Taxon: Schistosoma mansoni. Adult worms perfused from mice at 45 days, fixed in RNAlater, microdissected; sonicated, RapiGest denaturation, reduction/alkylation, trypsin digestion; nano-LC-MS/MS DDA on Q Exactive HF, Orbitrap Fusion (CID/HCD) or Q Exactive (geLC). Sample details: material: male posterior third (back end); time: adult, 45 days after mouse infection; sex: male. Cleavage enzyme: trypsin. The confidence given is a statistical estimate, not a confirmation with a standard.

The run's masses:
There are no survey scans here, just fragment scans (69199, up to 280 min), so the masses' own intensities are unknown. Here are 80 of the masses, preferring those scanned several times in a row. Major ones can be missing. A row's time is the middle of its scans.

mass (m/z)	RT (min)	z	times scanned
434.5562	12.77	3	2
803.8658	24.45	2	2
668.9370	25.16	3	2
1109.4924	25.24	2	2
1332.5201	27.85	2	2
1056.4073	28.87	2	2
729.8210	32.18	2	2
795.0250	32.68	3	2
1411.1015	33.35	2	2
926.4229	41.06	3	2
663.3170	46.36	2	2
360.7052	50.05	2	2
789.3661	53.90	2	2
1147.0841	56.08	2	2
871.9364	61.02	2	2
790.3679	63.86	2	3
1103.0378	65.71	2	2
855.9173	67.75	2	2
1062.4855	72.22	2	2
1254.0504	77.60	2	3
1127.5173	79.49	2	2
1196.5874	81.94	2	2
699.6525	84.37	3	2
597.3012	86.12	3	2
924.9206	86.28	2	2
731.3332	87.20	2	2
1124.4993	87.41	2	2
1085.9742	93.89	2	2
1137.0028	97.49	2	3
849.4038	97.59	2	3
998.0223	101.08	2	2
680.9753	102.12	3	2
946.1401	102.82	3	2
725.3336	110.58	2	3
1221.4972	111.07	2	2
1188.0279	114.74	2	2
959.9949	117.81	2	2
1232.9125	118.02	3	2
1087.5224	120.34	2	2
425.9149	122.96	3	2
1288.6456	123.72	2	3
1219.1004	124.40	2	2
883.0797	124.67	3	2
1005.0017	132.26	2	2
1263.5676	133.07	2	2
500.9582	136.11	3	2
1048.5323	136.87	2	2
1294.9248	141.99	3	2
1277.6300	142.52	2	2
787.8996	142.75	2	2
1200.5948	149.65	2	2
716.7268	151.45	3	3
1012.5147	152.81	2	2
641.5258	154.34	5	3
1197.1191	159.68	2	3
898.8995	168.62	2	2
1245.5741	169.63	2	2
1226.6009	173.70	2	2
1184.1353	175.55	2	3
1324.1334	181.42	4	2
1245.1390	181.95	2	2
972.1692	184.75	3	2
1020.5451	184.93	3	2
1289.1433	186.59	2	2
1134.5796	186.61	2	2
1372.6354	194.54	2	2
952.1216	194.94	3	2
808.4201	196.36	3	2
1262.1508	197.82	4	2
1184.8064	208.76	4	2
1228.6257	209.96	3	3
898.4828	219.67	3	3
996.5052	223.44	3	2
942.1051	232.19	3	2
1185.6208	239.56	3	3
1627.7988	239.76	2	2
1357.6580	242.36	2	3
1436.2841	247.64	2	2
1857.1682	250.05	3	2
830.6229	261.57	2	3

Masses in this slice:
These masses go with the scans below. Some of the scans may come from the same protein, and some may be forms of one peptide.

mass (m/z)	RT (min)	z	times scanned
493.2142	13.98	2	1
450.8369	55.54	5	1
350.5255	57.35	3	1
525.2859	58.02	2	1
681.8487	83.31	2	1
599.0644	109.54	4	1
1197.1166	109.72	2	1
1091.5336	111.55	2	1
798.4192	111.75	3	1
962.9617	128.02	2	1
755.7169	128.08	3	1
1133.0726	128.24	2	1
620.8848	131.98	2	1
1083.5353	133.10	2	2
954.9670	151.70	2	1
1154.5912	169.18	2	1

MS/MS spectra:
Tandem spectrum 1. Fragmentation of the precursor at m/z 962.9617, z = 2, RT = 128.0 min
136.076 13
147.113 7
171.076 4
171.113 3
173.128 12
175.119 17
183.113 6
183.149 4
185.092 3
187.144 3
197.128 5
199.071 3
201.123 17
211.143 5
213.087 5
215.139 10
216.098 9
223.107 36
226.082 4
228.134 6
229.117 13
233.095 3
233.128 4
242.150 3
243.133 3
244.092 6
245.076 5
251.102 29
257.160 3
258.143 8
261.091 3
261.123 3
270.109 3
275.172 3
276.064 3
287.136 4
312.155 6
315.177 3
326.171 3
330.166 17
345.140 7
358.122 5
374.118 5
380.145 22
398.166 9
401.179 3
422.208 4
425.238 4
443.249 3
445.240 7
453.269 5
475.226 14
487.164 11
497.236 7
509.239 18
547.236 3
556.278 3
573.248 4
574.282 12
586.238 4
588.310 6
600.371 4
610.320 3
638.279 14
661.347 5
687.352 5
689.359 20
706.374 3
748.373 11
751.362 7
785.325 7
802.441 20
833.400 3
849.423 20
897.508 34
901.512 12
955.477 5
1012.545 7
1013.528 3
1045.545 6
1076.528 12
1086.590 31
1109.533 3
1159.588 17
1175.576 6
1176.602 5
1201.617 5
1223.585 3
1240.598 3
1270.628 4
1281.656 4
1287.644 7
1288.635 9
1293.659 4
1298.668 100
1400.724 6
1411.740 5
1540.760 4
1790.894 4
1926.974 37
Candidate sequences:
* LDITNEYDPLIESM(+15.99)QK: medium, 80%
* LDTINEYDPLIESM(+15.99)QK: very low, 5%
Two adjacent residues could be the other way round.
From: Rab GTPase domain-containing protein (A0A3Q0KDD7), if the peptide is right
Peak assignments, assuming the first:
136.076 imm Y
147.113 y1
201.123 a2
229.117 b2
257.160 y2-H2O
258.143 y2-NH3
275.172 y2
422.208 y3
425.238 b4-H2O
443.249 b4
445.240 y4-CH4SO
509.239 y4
574.282 y5-CH4SO
638.279 y5
751.362 y6
897.508 y8-CH4SO
1076.528 y9
1270.628 b11-NH3
1287.644 b11

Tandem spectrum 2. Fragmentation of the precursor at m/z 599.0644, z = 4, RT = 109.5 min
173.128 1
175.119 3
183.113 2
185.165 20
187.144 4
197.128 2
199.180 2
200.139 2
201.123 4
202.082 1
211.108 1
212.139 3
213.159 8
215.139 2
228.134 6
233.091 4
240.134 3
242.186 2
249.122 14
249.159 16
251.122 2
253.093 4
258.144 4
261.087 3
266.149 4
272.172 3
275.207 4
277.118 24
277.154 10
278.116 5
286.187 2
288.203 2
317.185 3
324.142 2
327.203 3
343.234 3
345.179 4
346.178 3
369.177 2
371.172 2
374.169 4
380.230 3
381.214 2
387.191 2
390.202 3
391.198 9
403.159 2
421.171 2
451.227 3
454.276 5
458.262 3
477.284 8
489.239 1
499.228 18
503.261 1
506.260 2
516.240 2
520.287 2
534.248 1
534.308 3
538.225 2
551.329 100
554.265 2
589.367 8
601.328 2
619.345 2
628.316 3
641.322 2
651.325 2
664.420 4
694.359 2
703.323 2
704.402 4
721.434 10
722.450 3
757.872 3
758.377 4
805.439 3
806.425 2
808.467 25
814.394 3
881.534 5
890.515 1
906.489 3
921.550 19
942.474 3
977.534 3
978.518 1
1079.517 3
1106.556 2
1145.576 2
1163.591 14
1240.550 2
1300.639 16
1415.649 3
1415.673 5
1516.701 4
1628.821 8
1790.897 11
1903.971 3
Candidate sequences:
* VLNYLYIVDHGEATTDSNLKK: high, 99%
From: Rab GTPase domain-containing protein (A0A3Q0KDD7)
Peak assignments:
185.165 a2
197.128 y5³⁺
213.159 b2
275.207 y2
327.203 b3
391.198 int(LNY)
589.367 y5
704.402 y6
757.872 y14²⁺
758.377 y14²⁺ iso1
805.439 y7
906.489 y8
977.534 y9
1106.556 y10
1145.576 y11-H2O
1163.591 y11
1300.639 y12
1415.673 y13
1790.897 y16
1903.971 y17

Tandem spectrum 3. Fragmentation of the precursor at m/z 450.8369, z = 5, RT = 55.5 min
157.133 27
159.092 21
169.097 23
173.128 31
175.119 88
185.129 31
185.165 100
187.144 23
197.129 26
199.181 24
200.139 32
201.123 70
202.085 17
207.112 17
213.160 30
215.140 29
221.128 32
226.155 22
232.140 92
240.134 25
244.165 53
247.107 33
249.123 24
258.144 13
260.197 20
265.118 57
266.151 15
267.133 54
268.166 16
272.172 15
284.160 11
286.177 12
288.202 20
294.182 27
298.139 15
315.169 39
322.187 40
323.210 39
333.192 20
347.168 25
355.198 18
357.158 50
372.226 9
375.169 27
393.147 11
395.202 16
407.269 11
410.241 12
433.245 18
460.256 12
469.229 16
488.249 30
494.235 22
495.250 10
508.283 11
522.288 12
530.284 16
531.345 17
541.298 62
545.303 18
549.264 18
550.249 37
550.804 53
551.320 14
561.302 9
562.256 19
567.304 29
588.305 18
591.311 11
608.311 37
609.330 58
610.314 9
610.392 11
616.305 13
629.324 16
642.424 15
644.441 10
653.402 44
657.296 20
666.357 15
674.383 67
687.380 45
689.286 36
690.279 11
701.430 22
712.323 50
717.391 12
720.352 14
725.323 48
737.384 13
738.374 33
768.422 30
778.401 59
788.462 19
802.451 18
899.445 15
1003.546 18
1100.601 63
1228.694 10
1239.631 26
Candidate sequences:
* ITC(+57.02)MLSSTQKPPKPNPHWK: fairly high, 90%
From: Rab GTPase domain-containing protein (A0A3Q0KDD7)
Peak assignments:
159.092 imm W
187.144 a2
197.129 b2-H2O
215.140 b2
284.160 y4²⁺
333.192 y2
357.158 b3-H2O
375.169 b3
410.241 y10³⁺
550.804 y9²⁺
567.304 y4
778.401 y6
1003.546 y8
1100.601 y9
1228.694 y10

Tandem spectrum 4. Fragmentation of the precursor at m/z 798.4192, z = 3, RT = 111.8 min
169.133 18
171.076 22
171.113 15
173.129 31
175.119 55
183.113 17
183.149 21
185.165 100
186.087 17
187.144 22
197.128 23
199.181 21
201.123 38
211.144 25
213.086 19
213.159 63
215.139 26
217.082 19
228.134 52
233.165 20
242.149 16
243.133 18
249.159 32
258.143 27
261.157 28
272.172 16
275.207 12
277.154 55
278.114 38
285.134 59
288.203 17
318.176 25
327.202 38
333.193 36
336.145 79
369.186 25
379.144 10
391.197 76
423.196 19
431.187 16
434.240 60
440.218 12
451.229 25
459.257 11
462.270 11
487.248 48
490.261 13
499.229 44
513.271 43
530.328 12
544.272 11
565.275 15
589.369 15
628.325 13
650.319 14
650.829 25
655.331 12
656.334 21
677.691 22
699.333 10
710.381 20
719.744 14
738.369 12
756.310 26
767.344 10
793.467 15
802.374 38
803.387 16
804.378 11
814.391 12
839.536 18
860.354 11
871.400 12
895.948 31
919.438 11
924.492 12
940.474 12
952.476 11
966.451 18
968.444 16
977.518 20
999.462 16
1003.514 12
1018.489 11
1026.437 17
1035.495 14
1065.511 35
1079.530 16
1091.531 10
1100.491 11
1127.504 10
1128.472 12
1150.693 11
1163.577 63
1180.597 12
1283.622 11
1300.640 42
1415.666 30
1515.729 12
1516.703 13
Same neutral mass as scan 2, at another charge, but 2 min later. Recurring here: that scan's b2, b3, y2, y5, y9, y11, y12 and y13.
Candidate sequences:
* VLNYLYIVDHGEATTDSNLKK: high, 99%
From: Rab GTPase domain-containing protein (A0A3Q0KDD7)
Peak assignments:
185.165 a2
213.159 b2
275.207 y2
327.202 b3
391.197 int(LNY)
440.218 int(YLY)
462.270 a4
490.261 b4
589.369 y5
650.829 y12²⁺
699.333 y13-H2O²⁺
895.948 y16²⁺
952.476 y17²⁺
977.518 y9
1163.577 y11
1283.622 y12-NH3
1300.640 y12
1415.666 y13

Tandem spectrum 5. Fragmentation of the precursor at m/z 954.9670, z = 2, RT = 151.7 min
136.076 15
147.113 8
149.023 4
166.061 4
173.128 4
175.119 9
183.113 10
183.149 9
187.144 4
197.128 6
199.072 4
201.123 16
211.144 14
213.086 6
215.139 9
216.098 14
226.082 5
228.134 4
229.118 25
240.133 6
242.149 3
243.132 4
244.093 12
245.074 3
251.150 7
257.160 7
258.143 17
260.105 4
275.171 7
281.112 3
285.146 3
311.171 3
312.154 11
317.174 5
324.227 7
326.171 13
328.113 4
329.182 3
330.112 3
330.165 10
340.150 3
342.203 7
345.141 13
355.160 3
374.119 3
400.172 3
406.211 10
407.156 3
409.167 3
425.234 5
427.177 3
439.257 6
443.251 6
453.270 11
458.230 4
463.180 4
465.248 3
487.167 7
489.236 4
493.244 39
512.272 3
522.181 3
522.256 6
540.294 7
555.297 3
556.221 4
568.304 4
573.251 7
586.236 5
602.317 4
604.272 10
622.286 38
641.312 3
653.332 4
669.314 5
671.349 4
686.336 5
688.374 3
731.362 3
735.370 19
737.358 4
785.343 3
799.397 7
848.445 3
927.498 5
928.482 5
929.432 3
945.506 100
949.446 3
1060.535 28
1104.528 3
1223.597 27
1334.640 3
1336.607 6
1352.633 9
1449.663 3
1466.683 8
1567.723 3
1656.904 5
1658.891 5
Candidate sequences:
* LDITNEYDPLIESMQK: high, 99%
From: Rab GTPase domain-containing protein (A0A3Q0KDD7)
Peak assignments:
136.076 imm Y
147.113 y1
183.149 int(PL-CO)
187.144 int(IT-CO)
197.128 int(IT-H2O)
201.123 a2
211.144 int(PL)
213.086 int(DP)
215.139 int(IT)
216.098 int(TN)
226.082 int(NE-H2O)
229.118 b2
243.132 int(IE)
244.093 int(NE)
257.160 y2-H2O
258.143 y2-NH3
260.105 int(MQ)
275.171 y2
311.171 int(ITN-H2O)
312.154 int(DIT-H2O)
324.227 int(PLI)
326.171 int(DPL)
329.182 int(ITN)
330.165 int(DIT)
342.203 b3
345.141 int(TNE)
406.211 y3
407.156 int(NEY)
439.257 int(DPLI)
443.251 b4
453.270 int(PLIE)
489.236 int(YDPL)
493.244 y4
522.181 int(NEYD)
522.256 y9-NH3²⁺
604.272 y5-H2O
622.286 y5
669.314 b6-NH3
686.336 b6
735.370 y6
927.498 y8-H2O
928.482 y8-NH3
945.506 y8
1060.535 y9
1223.597 y10
1334.640 y11-H2O
1352.633 y11
1449.663 y12-NH3
1466.683 y12
1567.723 y13

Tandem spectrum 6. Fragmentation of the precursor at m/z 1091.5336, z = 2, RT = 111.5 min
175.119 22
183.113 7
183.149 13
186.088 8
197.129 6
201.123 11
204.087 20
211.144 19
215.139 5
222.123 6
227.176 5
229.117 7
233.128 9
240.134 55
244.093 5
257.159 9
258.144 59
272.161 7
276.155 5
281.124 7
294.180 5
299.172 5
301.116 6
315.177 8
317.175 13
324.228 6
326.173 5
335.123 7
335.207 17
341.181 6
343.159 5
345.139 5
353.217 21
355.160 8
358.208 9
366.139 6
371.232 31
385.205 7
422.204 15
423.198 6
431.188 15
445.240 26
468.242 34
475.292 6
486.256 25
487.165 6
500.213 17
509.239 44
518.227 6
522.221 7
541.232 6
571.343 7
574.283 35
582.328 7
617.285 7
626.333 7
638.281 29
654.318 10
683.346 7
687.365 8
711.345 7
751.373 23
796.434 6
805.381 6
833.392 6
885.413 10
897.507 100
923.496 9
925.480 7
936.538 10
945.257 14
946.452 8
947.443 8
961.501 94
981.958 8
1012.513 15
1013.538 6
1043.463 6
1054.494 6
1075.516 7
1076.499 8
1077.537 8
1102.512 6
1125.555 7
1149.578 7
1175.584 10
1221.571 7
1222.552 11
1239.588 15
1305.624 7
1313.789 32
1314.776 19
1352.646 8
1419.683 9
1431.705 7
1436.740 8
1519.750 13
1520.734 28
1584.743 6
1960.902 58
Candidate sequences:
* EKLDITNEYDPLIESM(+15.99)QK: high, 99%
From: Rab GTPase domain-containing protein (A0A3Q0KDD7)
Peak assignments:
240.134 b2-H2O
257.159 y2-H2O
258.144 b2
324.228 int(PLI)
326.173 int(DPL)
345.139 int(TNE)
353.217 b3-H2O
358.208 y3-CH4SO
371.232 b3
422.204 y3
445.240 y4-CH4SO
468.242 b4-H2O
486.256 b4
509.239 y4
574.283 y5-CH4SO
638.281 y5
687.365 y6-CH4SO
751.373 y6
796.434 b7-H2O
897.507 y8-CH4SO
925.480 b8-H2O
961.501 y8
1221.571 b10
1222.552 y10-NH3
1239.588 y10
1431.705 b12

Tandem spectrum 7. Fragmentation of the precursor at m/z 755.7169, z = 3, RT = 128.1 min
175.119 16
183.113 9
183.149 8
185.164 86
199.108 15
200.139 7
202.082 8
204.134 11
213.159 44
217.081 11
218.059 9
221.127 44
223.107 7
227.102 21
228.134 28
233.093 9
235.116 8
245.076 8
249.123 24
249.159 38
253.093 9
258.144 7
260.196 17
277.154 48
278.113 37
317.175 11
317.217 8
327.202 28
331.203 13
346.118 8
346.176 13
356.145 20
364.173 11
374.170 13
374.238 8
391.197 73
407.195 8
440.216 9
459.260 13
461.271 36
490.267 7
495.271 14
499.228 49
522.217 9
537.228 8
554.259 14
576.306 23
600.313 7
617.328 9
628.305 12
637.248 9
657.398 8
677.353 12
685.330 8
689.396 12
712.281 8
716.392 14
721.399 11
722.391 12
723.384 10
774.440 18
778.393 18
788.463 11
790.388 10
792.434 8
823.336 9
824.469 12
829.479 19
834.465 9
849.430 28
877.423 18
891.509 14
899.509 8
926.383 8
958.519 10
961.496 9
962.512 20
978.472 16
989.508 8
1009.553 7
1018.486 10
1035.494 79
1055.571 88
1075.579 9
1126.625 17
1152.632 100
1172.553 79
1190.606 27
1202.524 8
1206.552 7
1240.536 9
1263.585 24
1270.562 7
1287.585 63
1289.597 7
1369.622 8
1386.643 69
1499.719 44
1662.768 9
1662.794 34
Compared with scan 2, the neutral mass is about 128.10 Da lighter. Shared peaks include that scan's b2 and b3. Shifted by that mass: scan 2's y5 to 461.271 (y4 here), y8 to 778.393 (y7 here), y9 to 849.430 (y8 here), y10 to 978.472 (y9 here), y11 to 1035.494 (y10 here).
Candidate sequences:
* VLNYLYIVDHGEATTDSNLK: high, 99%
From: Rab GTPase domain-containing protein (A0A3Q0KDD7)
Peak assignments:
185.164 a2
213.159 b2
260.196 y2
327.202 b3
374.238 y3
391.197 int(LNY)
440.216 int(YLY)
461.271 y4
490.267 b4
554.259 int(NYLY)
778.393 y7
849.430 y8
978.472 y9
1035.494 y10
1075.579 b9-H2O
1172.553 y11
1270.562 y12-NH3
1287.585 y12
1369.622 y13-NH3
1386.643 y13
1499.719 y14
1662.794 y15

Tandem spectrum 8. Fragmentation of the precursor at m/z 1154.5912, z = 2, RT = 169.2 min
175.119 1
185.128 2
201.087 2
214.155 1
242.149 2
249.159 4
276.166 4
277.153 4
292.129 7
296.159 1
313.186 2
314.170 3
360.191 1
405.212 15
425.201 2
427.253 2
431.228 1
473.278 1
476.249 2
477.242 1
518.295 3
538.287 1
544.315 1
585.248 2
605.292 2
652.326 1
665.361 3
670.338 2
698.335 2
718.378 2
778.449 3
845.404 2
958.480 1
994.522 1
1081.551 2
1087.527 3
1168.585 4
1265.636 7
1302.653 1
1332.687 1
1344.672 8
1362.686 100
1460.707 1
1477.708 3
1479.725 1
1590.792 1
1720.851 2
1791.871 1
Candidate sequences:
* IYQLAELDPPSSSEIFLETR: high, 99%
From: Rab GTPase domain-containing protein (A0A3Q0KDD7)
Peak assignments:
175.119 y1
185.128 int(LA)
201.087 int(AE)
214.155 int(QL-CO)
242.149 int(QL)
249.159 a2
276.166 y2
277.153 b2
292.129 int(YQ)
296.159 int(LAE-H2O)
313.186 int(QLA)
314.170 int(LAE)
405.212 b3
427.253 int(LAEL)
476.249 int(YQLA)
518.295 b4
585.248 int(PPSSSE)
665.361 y5
718.378 b6
778.449 y6
994.522 y8
1081.551 y9
1168.585 y10
1265.636 y11
1344.672 y12-H2O
1362.686 y12
1460.707 y13-NH3
1477.708 y13
1590.792 y14

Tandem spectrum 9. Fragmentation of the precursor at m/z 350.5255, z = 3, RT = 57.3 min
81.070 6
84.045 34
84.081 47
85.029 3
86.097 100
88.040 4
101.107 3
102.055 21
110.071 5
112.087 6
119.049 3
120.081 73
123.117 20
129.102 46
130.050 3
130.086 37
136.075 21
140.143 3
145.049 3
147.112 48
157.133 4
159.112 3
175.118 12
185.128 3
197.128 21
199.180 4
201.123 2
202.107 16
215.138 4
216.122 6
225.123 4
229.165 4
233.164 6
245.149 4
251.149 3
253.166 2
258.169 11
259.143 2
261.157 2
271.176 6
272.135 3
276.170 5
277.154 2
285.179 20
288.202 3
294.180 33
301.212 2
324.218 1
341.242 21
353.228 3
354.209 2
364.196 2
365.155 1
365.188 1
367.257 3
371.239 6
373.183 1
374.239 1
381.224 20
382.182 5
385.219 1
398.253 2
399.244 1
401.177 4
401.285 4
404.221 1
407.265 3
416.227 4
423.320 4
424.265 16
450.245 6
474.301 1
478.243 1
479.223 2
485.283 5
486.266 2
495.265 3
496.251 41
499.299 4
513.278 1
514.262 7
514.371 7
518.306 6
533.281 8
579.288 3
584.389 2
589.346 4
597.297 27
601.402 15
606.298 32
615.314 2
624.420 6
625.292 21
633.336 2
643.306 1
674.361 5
Candidate sequences:
* ELRDELFK: high, 99%
From: Rab GTPase domain-containing protein (A0A3Q0KDD7)
Peak assignments:
84.045 imm E-H2O
84.081 imm K-NH3
86.097 imm L/I
88.040 imm D
101.107 imm K
102.055 a1
112.087 imm R-NH3
120.081 imm F
129.102 y1-H2O
130.086 y1-NH3
147.112 y1
215.138 a2
225.123 b2-H2O
233.164 int(LF-CO)
261.157 int(LF)
272.135 int(RD)
276.170 y2-H2O
277.154 y2-NH3
294.180 y2
371.239 a3
381.224 b3-H2O
385.219 int(LRD)
401.177 int(RDE)
404.221 y6²⁺
407.265 y3
486.266 a4
496.251 b4-H2O
514.262 b4
625.292 b5-H2O
643.306 b5

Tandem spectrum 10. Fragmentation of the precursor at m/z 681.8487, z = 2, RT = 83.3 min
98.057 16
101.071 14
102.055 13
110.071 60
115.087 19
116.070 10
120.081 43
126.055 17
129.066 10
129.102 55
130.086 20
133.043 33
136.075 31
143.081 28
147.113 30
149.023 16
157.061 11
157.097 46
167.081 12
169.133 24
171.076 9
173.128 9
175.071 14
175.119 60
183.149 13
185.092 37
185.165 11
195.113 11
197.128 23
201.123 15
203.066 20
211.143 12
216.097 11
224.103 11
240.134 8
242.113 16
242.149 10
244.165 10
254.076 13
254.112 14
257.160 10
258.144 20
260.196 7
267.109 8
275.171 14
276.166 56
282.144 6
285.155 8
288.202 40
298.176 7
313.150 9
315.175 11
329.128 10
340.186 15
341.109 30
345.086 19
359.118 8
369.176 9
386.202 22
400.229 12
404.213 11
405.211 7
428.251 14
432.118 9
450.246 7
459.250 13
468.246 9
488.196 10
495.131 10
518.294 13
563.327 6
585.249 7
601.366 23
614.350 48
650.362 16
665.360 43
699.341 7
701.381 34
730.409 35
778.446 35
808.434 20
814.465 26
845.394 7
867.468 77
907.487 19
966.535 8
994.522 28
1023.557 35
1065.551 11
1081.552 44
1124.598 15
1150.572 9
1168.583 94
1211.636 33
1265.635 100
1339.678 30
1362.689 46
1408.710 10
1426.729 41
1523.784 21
Compared with scan 8, this peptide measures about 945.48 Da lighter. Recurring here: that scan's y1, y2, y5, y6, y8, y9, y10 and y11.
Candidate sequences:
* PPSSSEIFLETR: high, 99%
From: Rab GTPase domain-containing protein (A0A3Q0KDD7)
Peak assignments:
102.055 imm E
120.081 imm F
175.119 y1
195.113 b2
276.166 y2
282.144 b3
369.176 b4
405.211 y3
488.196 int(PSSSE)
518.294 y4
585.249 b6
665.360 y5
778.446 y6
907.487 y7
994.522 y8
1081.552 y9
1150.572 y10-H2O
1168.583 y10
1265.635 y11
1362.689 p

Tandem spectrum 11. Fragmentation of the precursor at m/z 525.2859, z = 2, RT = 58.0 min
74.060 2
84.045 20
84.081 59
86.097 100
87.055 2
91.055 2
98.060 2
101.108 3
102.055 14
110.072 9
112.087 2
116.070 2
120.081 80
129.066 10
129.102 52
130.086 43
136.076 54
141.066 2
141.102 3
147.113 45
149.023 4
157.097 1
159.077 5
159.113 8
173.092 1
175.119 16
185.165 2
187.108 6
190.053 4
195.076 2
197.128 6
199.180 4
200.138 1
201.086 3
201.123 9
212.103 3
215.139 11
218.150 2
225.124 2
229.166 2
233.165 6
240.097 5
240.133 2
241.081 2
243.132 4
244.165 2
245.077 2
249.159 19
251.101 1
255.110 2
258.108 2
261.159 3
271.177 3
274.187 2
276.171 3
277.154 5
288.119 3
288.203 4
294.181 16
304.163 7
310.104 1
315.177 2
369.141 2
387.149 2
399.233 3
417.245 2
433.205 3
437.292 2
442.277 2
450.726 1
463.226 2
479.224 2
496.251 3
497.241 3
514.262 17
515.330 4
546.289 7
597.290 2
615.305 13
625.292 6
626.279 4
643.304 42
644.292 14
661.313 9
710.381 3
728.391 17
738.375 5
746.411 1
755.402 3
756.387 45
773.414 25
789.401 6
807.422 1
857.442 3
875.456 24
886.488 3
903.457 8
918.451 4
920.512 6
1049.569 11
Same neutral mass as scan 9, at another charge. The peaks in common include that scan's b4, b5, y1 and y2.
Candidate sequences:
* ELRDELFK: high, 99%
From: Rab GTPase domain-containing protein (A0A3Q0KDD7)
Peak assignments:
84.045 imm E-H2O
84.081 imm K-NH3
86.097 imm L/I
101.108 imm K
102.055 a1
112.087 imm R-NH3
120.081 imm F
129.102 y1-H2O
130.086 y1-NH3
147.113 y1
215.139 a2
225.124 b2-H2O
233.165 int(LF-CO)
243.132 b2
245.077 int(DE)
261.159 int(LF)
276.171 y2-H2O
277.154 y2-NH3
294.181 y2
399.233 b3
496.251 b4-H2O
514.262 b4
615.305 a5
625.292 b5-H2O
626.279 b5-NH3
643.304 b5
728.391 a6
738.375 b6-H2O
756.387 b6
875.456 a7
903.457 b7
920.512 y7

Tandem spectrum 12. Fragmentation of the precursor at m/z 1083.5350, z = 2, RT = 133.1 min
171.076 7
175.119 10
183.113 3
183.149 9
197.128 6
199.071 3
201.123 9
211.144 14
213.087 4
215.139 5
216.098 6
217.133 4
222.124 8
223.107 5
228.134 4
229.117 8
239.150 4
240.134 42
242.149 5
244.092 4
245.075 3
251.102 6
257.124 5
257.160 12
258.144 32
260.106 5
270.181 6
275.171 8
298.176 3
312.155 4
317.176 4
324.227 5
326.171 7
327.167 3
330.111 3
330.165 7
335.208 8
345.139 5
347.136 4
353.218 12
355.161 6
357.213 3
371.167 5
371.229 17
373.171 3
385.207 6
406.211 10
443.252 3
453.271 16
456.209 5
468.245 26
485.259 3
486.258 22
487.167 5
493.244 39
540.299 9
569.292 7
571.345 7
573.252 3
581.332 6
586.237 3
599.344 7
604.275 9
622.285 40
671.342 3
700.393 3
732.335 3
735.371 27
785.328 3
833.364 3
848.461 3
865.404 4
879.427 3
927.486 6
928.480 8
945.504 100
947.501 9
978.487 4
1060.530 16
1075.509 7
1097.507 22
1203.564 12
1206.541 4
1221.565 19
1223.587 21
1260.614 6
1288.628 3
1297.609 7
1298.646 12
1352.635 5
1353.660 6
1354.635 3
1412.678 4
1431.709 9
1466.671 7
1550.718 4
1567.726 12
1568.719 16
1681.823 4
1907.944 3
Compared with scan 6, the neutral mass is about 16.00 Da lighter. Recurring here: scan 6's b2, b3, b4, b10 and b12. Shifted by that mass: scan 6's y3 to 406.211, y4 to 493.244, y5 to 622.285, y6 to 735.371, y8 to 945.504.
Candidate sequences:
* EKLDITNEYDPLIESMQK: high, 99%
From: Rab GTPase domain-containing protein (A0A3Q0KDD7)
Peak assignments:
183.149 int(PL-CO)
197.128 int(IT-H2O)
201.123 int(LD-CO)
211.144 int(PL)
213.087 int(DP)
215.139 int(IT)
216.098 int(TN)
229.117 int(LD)
240.134 b2-H2O
244.092 int(NE)
257.160 y2-H2O
258.144 b2
260.106 int(MQ)
275.171 y2
312.155 int(DIT-H2O)
324.227 int(PLI)
326.171 int(DPL)
330.165 int(DIT)
345.139 int(TNE)
347.136 int(SMQ)
353.218 b3-H2O
357.213 int(KLD)
371.229 b3
406.211 y3
443.252 int(LDIT)
453.271 int(PLIE)
468.245 b4-H2O
486.258 b4
493.244 y4
540.299 int(PLIES)
571.345 a5
581.332 b5-H2O
599.344 b5
604.275 y5-H2O
622.285 y5
671.342 int(PLIESM)
700.393 b6
735.371 y6
848.461 y7
927.486 y8-H2O
928.480 y8-NH3
945.504 y8
1060.530 y9
1203.564 b10-H2O
1221.565 b10
1223.587 y10
1352.635 y11
1431.709 b12
1466.671 y12
1550.718 y13-NH3
1567.726 y13
1568.719 y13 iso1

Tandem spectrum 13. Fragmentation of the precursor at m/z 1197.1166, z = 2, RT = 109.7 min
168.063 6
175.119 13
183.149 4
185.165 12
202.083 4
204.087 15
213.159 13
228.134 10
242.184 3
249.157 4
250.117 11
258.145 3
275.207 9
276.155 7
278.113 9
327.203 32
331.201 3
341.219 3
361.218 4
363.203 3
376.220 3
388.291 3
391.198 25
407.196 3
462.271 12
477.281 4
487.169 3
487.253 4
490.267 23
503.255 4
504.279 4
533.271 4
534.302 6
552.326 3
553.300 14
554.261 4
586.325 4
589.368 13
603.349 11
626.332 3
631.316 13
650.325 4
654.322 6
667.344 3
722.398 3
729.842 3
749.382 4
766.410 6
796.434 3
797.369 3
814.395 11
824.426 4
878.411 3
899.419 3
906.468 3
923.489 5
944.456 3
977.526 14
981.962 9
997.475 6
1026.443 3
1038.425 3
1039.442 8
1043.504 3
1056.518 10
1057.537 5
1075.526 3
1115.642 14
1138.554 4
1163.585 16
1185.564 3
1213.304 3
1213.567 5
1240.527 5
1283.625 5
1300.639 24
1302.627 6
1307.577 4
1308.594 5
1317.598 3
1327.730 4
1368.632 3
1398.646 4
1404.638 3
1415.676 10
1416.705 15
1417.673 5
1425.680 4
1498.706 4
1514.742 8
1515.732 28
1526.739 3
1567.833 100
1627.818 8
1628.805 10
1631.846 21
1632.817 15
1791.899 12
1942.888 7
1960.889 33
Same neutral mass as scan 2, at another charge and at about the same time. Shared peaks include scan 2's b2, b3, y2, y5, y9, y11, y12 and y13.
Candidate sequences:
* VLNYLYIVDHGEATTDSNLKK: high, 99%
From: Rab GTPase domain-containing protein (A0A3Q0KDD7)
Peak assignments:
185.165 a2
213.159 b2
275.207 y2
327.203 b3
376.220 int(YIV)
388.291 y3
391.198 int(LNY)
462.271 a4
490.267 b4
504.279 int(LNYL)
553.300 int(YLYI)
554.261 int(NYLY)
586.325 b5-NH3
589.368 y5
603.349 b5
749.382 b6-NH3
766.410 b6
977.526 y9
1163.585 y11
1283.625 y12-NH3
1300.639 y12
1398.646 y13-NH3
1415.676 y13
1416.705 b12
1514.742 y14
1627.818 y15

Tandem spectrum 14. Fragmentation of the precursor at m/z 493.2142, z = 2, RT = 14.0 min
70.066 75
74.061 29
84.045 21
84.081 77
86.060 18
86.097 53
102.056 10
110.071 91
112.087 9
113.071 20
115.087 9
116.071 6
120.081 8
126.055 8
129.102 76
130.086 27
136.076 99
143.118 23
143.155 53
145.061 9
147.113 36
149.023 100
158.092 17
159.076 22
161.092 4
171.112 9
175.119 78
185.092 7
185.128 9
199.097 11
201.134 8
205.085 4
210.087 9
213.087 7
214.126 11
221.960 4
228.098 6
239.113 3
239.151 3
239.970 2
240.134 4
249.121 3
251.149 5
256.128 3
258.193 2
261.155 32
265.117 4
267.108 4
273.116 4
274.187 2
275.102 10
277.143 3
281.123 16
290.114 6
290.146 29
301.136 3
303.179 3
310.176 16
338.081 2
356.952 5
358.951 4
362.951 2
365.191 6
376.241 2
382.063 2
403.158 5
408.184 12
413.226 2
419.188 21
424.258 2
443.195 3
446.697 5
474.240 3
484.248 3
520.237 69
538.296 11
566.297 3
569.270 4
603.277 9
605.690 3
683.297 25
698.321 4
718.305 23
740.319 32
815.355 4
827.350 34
Candidate sequences:
* GTSGYTEDR: high, 99%
From: Rab GTPase domain-containing protein (A0A3Q0KDD7)
Peak assignments:
74.061 imm T
84.045 imm E-H2O
102.056 imm E
112.087 imm R-NH3
136.076 imm Y
158.092 y1-NH3
159.076 b2
175.119 y1
228.098 b3-H2O
273.116 y2-NH3
290.146 y2
419.188 y3
520.237 y4
683.297 y5
740.319 y6
827.350 y7

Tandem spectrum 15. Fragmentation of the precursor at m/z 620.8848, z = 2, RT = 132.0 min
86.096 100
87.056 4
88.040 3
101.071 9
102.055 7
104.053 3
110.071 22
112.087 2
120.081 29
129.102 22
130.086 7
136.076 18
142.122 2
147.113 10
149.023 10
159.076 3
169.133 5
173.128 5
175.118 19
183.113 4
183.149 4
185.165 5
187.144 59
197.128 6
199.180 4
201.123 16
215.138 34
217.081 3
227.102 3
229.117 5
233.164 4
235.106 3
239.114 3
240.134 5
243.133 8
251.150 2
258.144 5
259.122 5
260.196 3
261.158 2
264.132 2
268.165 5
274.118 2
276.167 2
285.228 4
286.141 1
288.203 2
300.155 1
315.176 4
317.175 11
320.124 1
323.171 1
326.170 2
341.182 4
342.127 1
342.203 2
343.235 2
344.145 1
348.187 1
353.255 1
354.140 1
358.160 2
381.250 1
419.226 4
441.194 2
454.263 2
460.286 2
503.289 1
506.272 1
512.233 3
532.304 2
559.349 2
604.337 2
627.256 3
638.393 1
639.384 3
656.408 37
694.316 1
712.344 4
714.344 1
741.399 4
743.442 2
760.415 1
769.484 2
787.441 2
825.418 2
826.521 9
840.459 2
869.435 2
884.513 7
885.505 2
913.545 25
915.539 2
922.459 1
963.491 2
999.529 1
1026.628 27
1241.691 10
Candidate sequences:
* TILSGLPVALTR: high, 99%
From: Rab GTPase domain-containing protein (A0A3Q0KDD7)
Peak assignments:
86.096 imm L/I
112.087 imm R-NH3
173.128 int(LS-CO)
175.118 y1
183.113 int(LS-H2O)
187.144 a2
197.128 b2-H2O
201.123 int(LS)
215.138 b2
240.134 int(LSG-H2O)
258.144 int(LSG)
268.165 int(GLP)
276.167 y2
381.250 int(LPVA)
454.263 b5-H2O
460.286 y4
559.349 y5
638.393 y6-H2O
639.384 y6-NH3
656.408 y6
769.484 y7
913.545 y9
1026.628 y10

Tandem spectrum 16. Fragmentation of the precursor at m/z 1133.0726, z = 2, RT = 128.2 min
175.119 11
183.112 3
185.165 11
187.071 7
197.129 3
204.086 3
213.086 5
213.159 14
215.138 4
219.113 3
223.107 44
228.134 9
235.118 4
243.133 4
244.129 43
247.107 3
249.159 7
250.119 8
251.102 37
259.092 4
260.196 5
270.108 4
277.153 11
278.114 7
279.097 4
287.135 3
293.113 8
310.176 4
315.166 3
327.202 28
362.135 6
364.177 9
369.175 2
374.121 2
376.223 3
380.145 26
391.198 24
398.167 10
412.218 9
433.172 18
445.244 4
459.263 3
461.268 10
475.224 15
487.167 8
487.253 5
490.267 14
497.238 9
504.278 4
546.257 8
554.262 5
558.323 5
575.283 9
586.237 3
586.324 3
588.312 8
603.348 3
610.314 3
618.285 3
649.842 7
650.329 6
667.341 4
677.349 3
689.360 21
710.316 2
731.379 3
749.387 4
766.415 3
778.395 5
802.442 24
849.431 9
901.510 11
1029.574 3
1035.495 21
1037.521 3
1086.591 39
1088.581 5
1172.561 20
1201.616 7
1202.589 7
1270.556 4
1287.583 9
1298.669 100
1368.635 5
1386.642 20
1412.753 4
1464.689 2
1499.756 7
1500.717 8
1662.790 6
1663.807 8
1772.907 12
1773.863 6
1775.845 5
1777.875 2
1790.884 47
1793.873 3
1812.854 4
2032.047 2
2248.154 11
Same neutral mass as scan 7, at another charge and at about the same time. The peaks in common include scan 7's y4, y7, y8, y10, y11, y12, y13 and y15.
Candidate sequences:
* VLNYLYIVDHGEATTDSNLK: high, 99%
From: Rab GTPase domain-containing protein (A0A3Q0KDD7)
Peak assignments:
185.165 a2
213.159 b2
260.196 y2
310.176 b3-NH3
315.166 int(SNL)
327.202 b3
376.223 int(YIV)
391.198 int(LNY)
461.268 y4
490.267 b4
504.278 int(LNYL)
554.262 int(NYLY)
586.324 b5-NH3
603.348 b5
677.349 y6
749.387 b6-NH3
766.415 b6
778.395 y7
849.431 y8
1035.495 y10
1172.561 y11
1270.556 y12-NH3
1287.583 y12
1368.635 y13-H2O
1386.642 y13
1662.790 y15
1663.807 y15 iso1

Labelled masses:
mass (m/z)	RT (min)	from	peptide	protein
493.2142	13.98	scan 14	GTSGYTEDR	Rab GTPase domain-containing protein (A0A3Q0KDD7)
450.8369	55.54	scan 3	ITC(+57.02)MLSSTQKPPKPNPHWK	Rab GTPase domain-containing protein (A0A3Q0KDD7)
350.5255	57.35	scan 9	ELRDELFK	Rab GTPase domain-containing protein (A0A3Q0KDD7)
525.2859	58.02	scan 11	ELRDELFK	Rab GTPase domain-containing protein (A0A3Q0KDD7)
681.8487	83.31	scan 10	PPSSSEIFLETR	Rab GTPase domain-containing protein (A0A3Q0KDD7)
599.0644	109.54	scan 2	VLNYLYIVDHGEATTDSNLKK	Rab GTPase domain-containing protein (A0A3Q0KDD7)
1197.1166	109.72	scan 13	VLNYLYIVDHGEATTDSNLKK	Rab GTPase domain-containing protein (A0A3Q0KDD7)
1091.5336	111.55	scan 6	EKLDITNEYDPLIESM(+15.99)QK	Rab GTPase domain-containing protein (A0A3Q0KDD7)
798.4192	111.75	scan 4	VLNYLYIVDHGEATTDSNLKK	Rab GTPase domain-containing protein (A0A3Q0KDD7)
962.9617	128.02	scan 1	LDITNEYDPLIESM(+15.99)QK (uncertain)	Rab GTPase domain-containing protein (A0A3Q0KDD7), if the peptide is right
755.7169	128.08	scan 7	VLNYLYIVDHGEATTDSNLK	Rab GTPase domain-containing protein (A0A3Q0KDD7)
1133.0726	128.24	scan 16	VLNYLYIVDHGEATTDSNLK	Rab GTPase domain-containing protein (A0A3Q0KDD7)
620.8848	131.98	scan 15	TILSGLPVALTR	Rab GTPase domain-containing protein (A0A3Q0KDD7)
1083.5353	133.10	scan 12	EKLDITNEYDPLIESMQK	Rab GTPase domain-containing protein (A0A3Q0KDD7)
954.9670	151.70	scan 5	LDITNEYDPLIESMQK	Rab GTPase domain-containing protein (A0A3Q0KDD7)
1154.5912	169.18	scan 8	IYQLAELDPPSSSEIFLETR	Rab GTPase domain-containing protein (A0A3Q0KDD7)

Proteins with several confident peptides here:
- Scans 2, 3, 4, 5, 6, 7, 8, 9, 10, 11, 12, 13, 14, 15 and 16: 10 peptides of Rab GTPase domain-containing protein (A0A3Q0KDD7). These scans cover residues 8-28, 31-49, 102-113, 121-138, 144-160 and 168-187 of its 396 residues. Scan 1 may belong here too.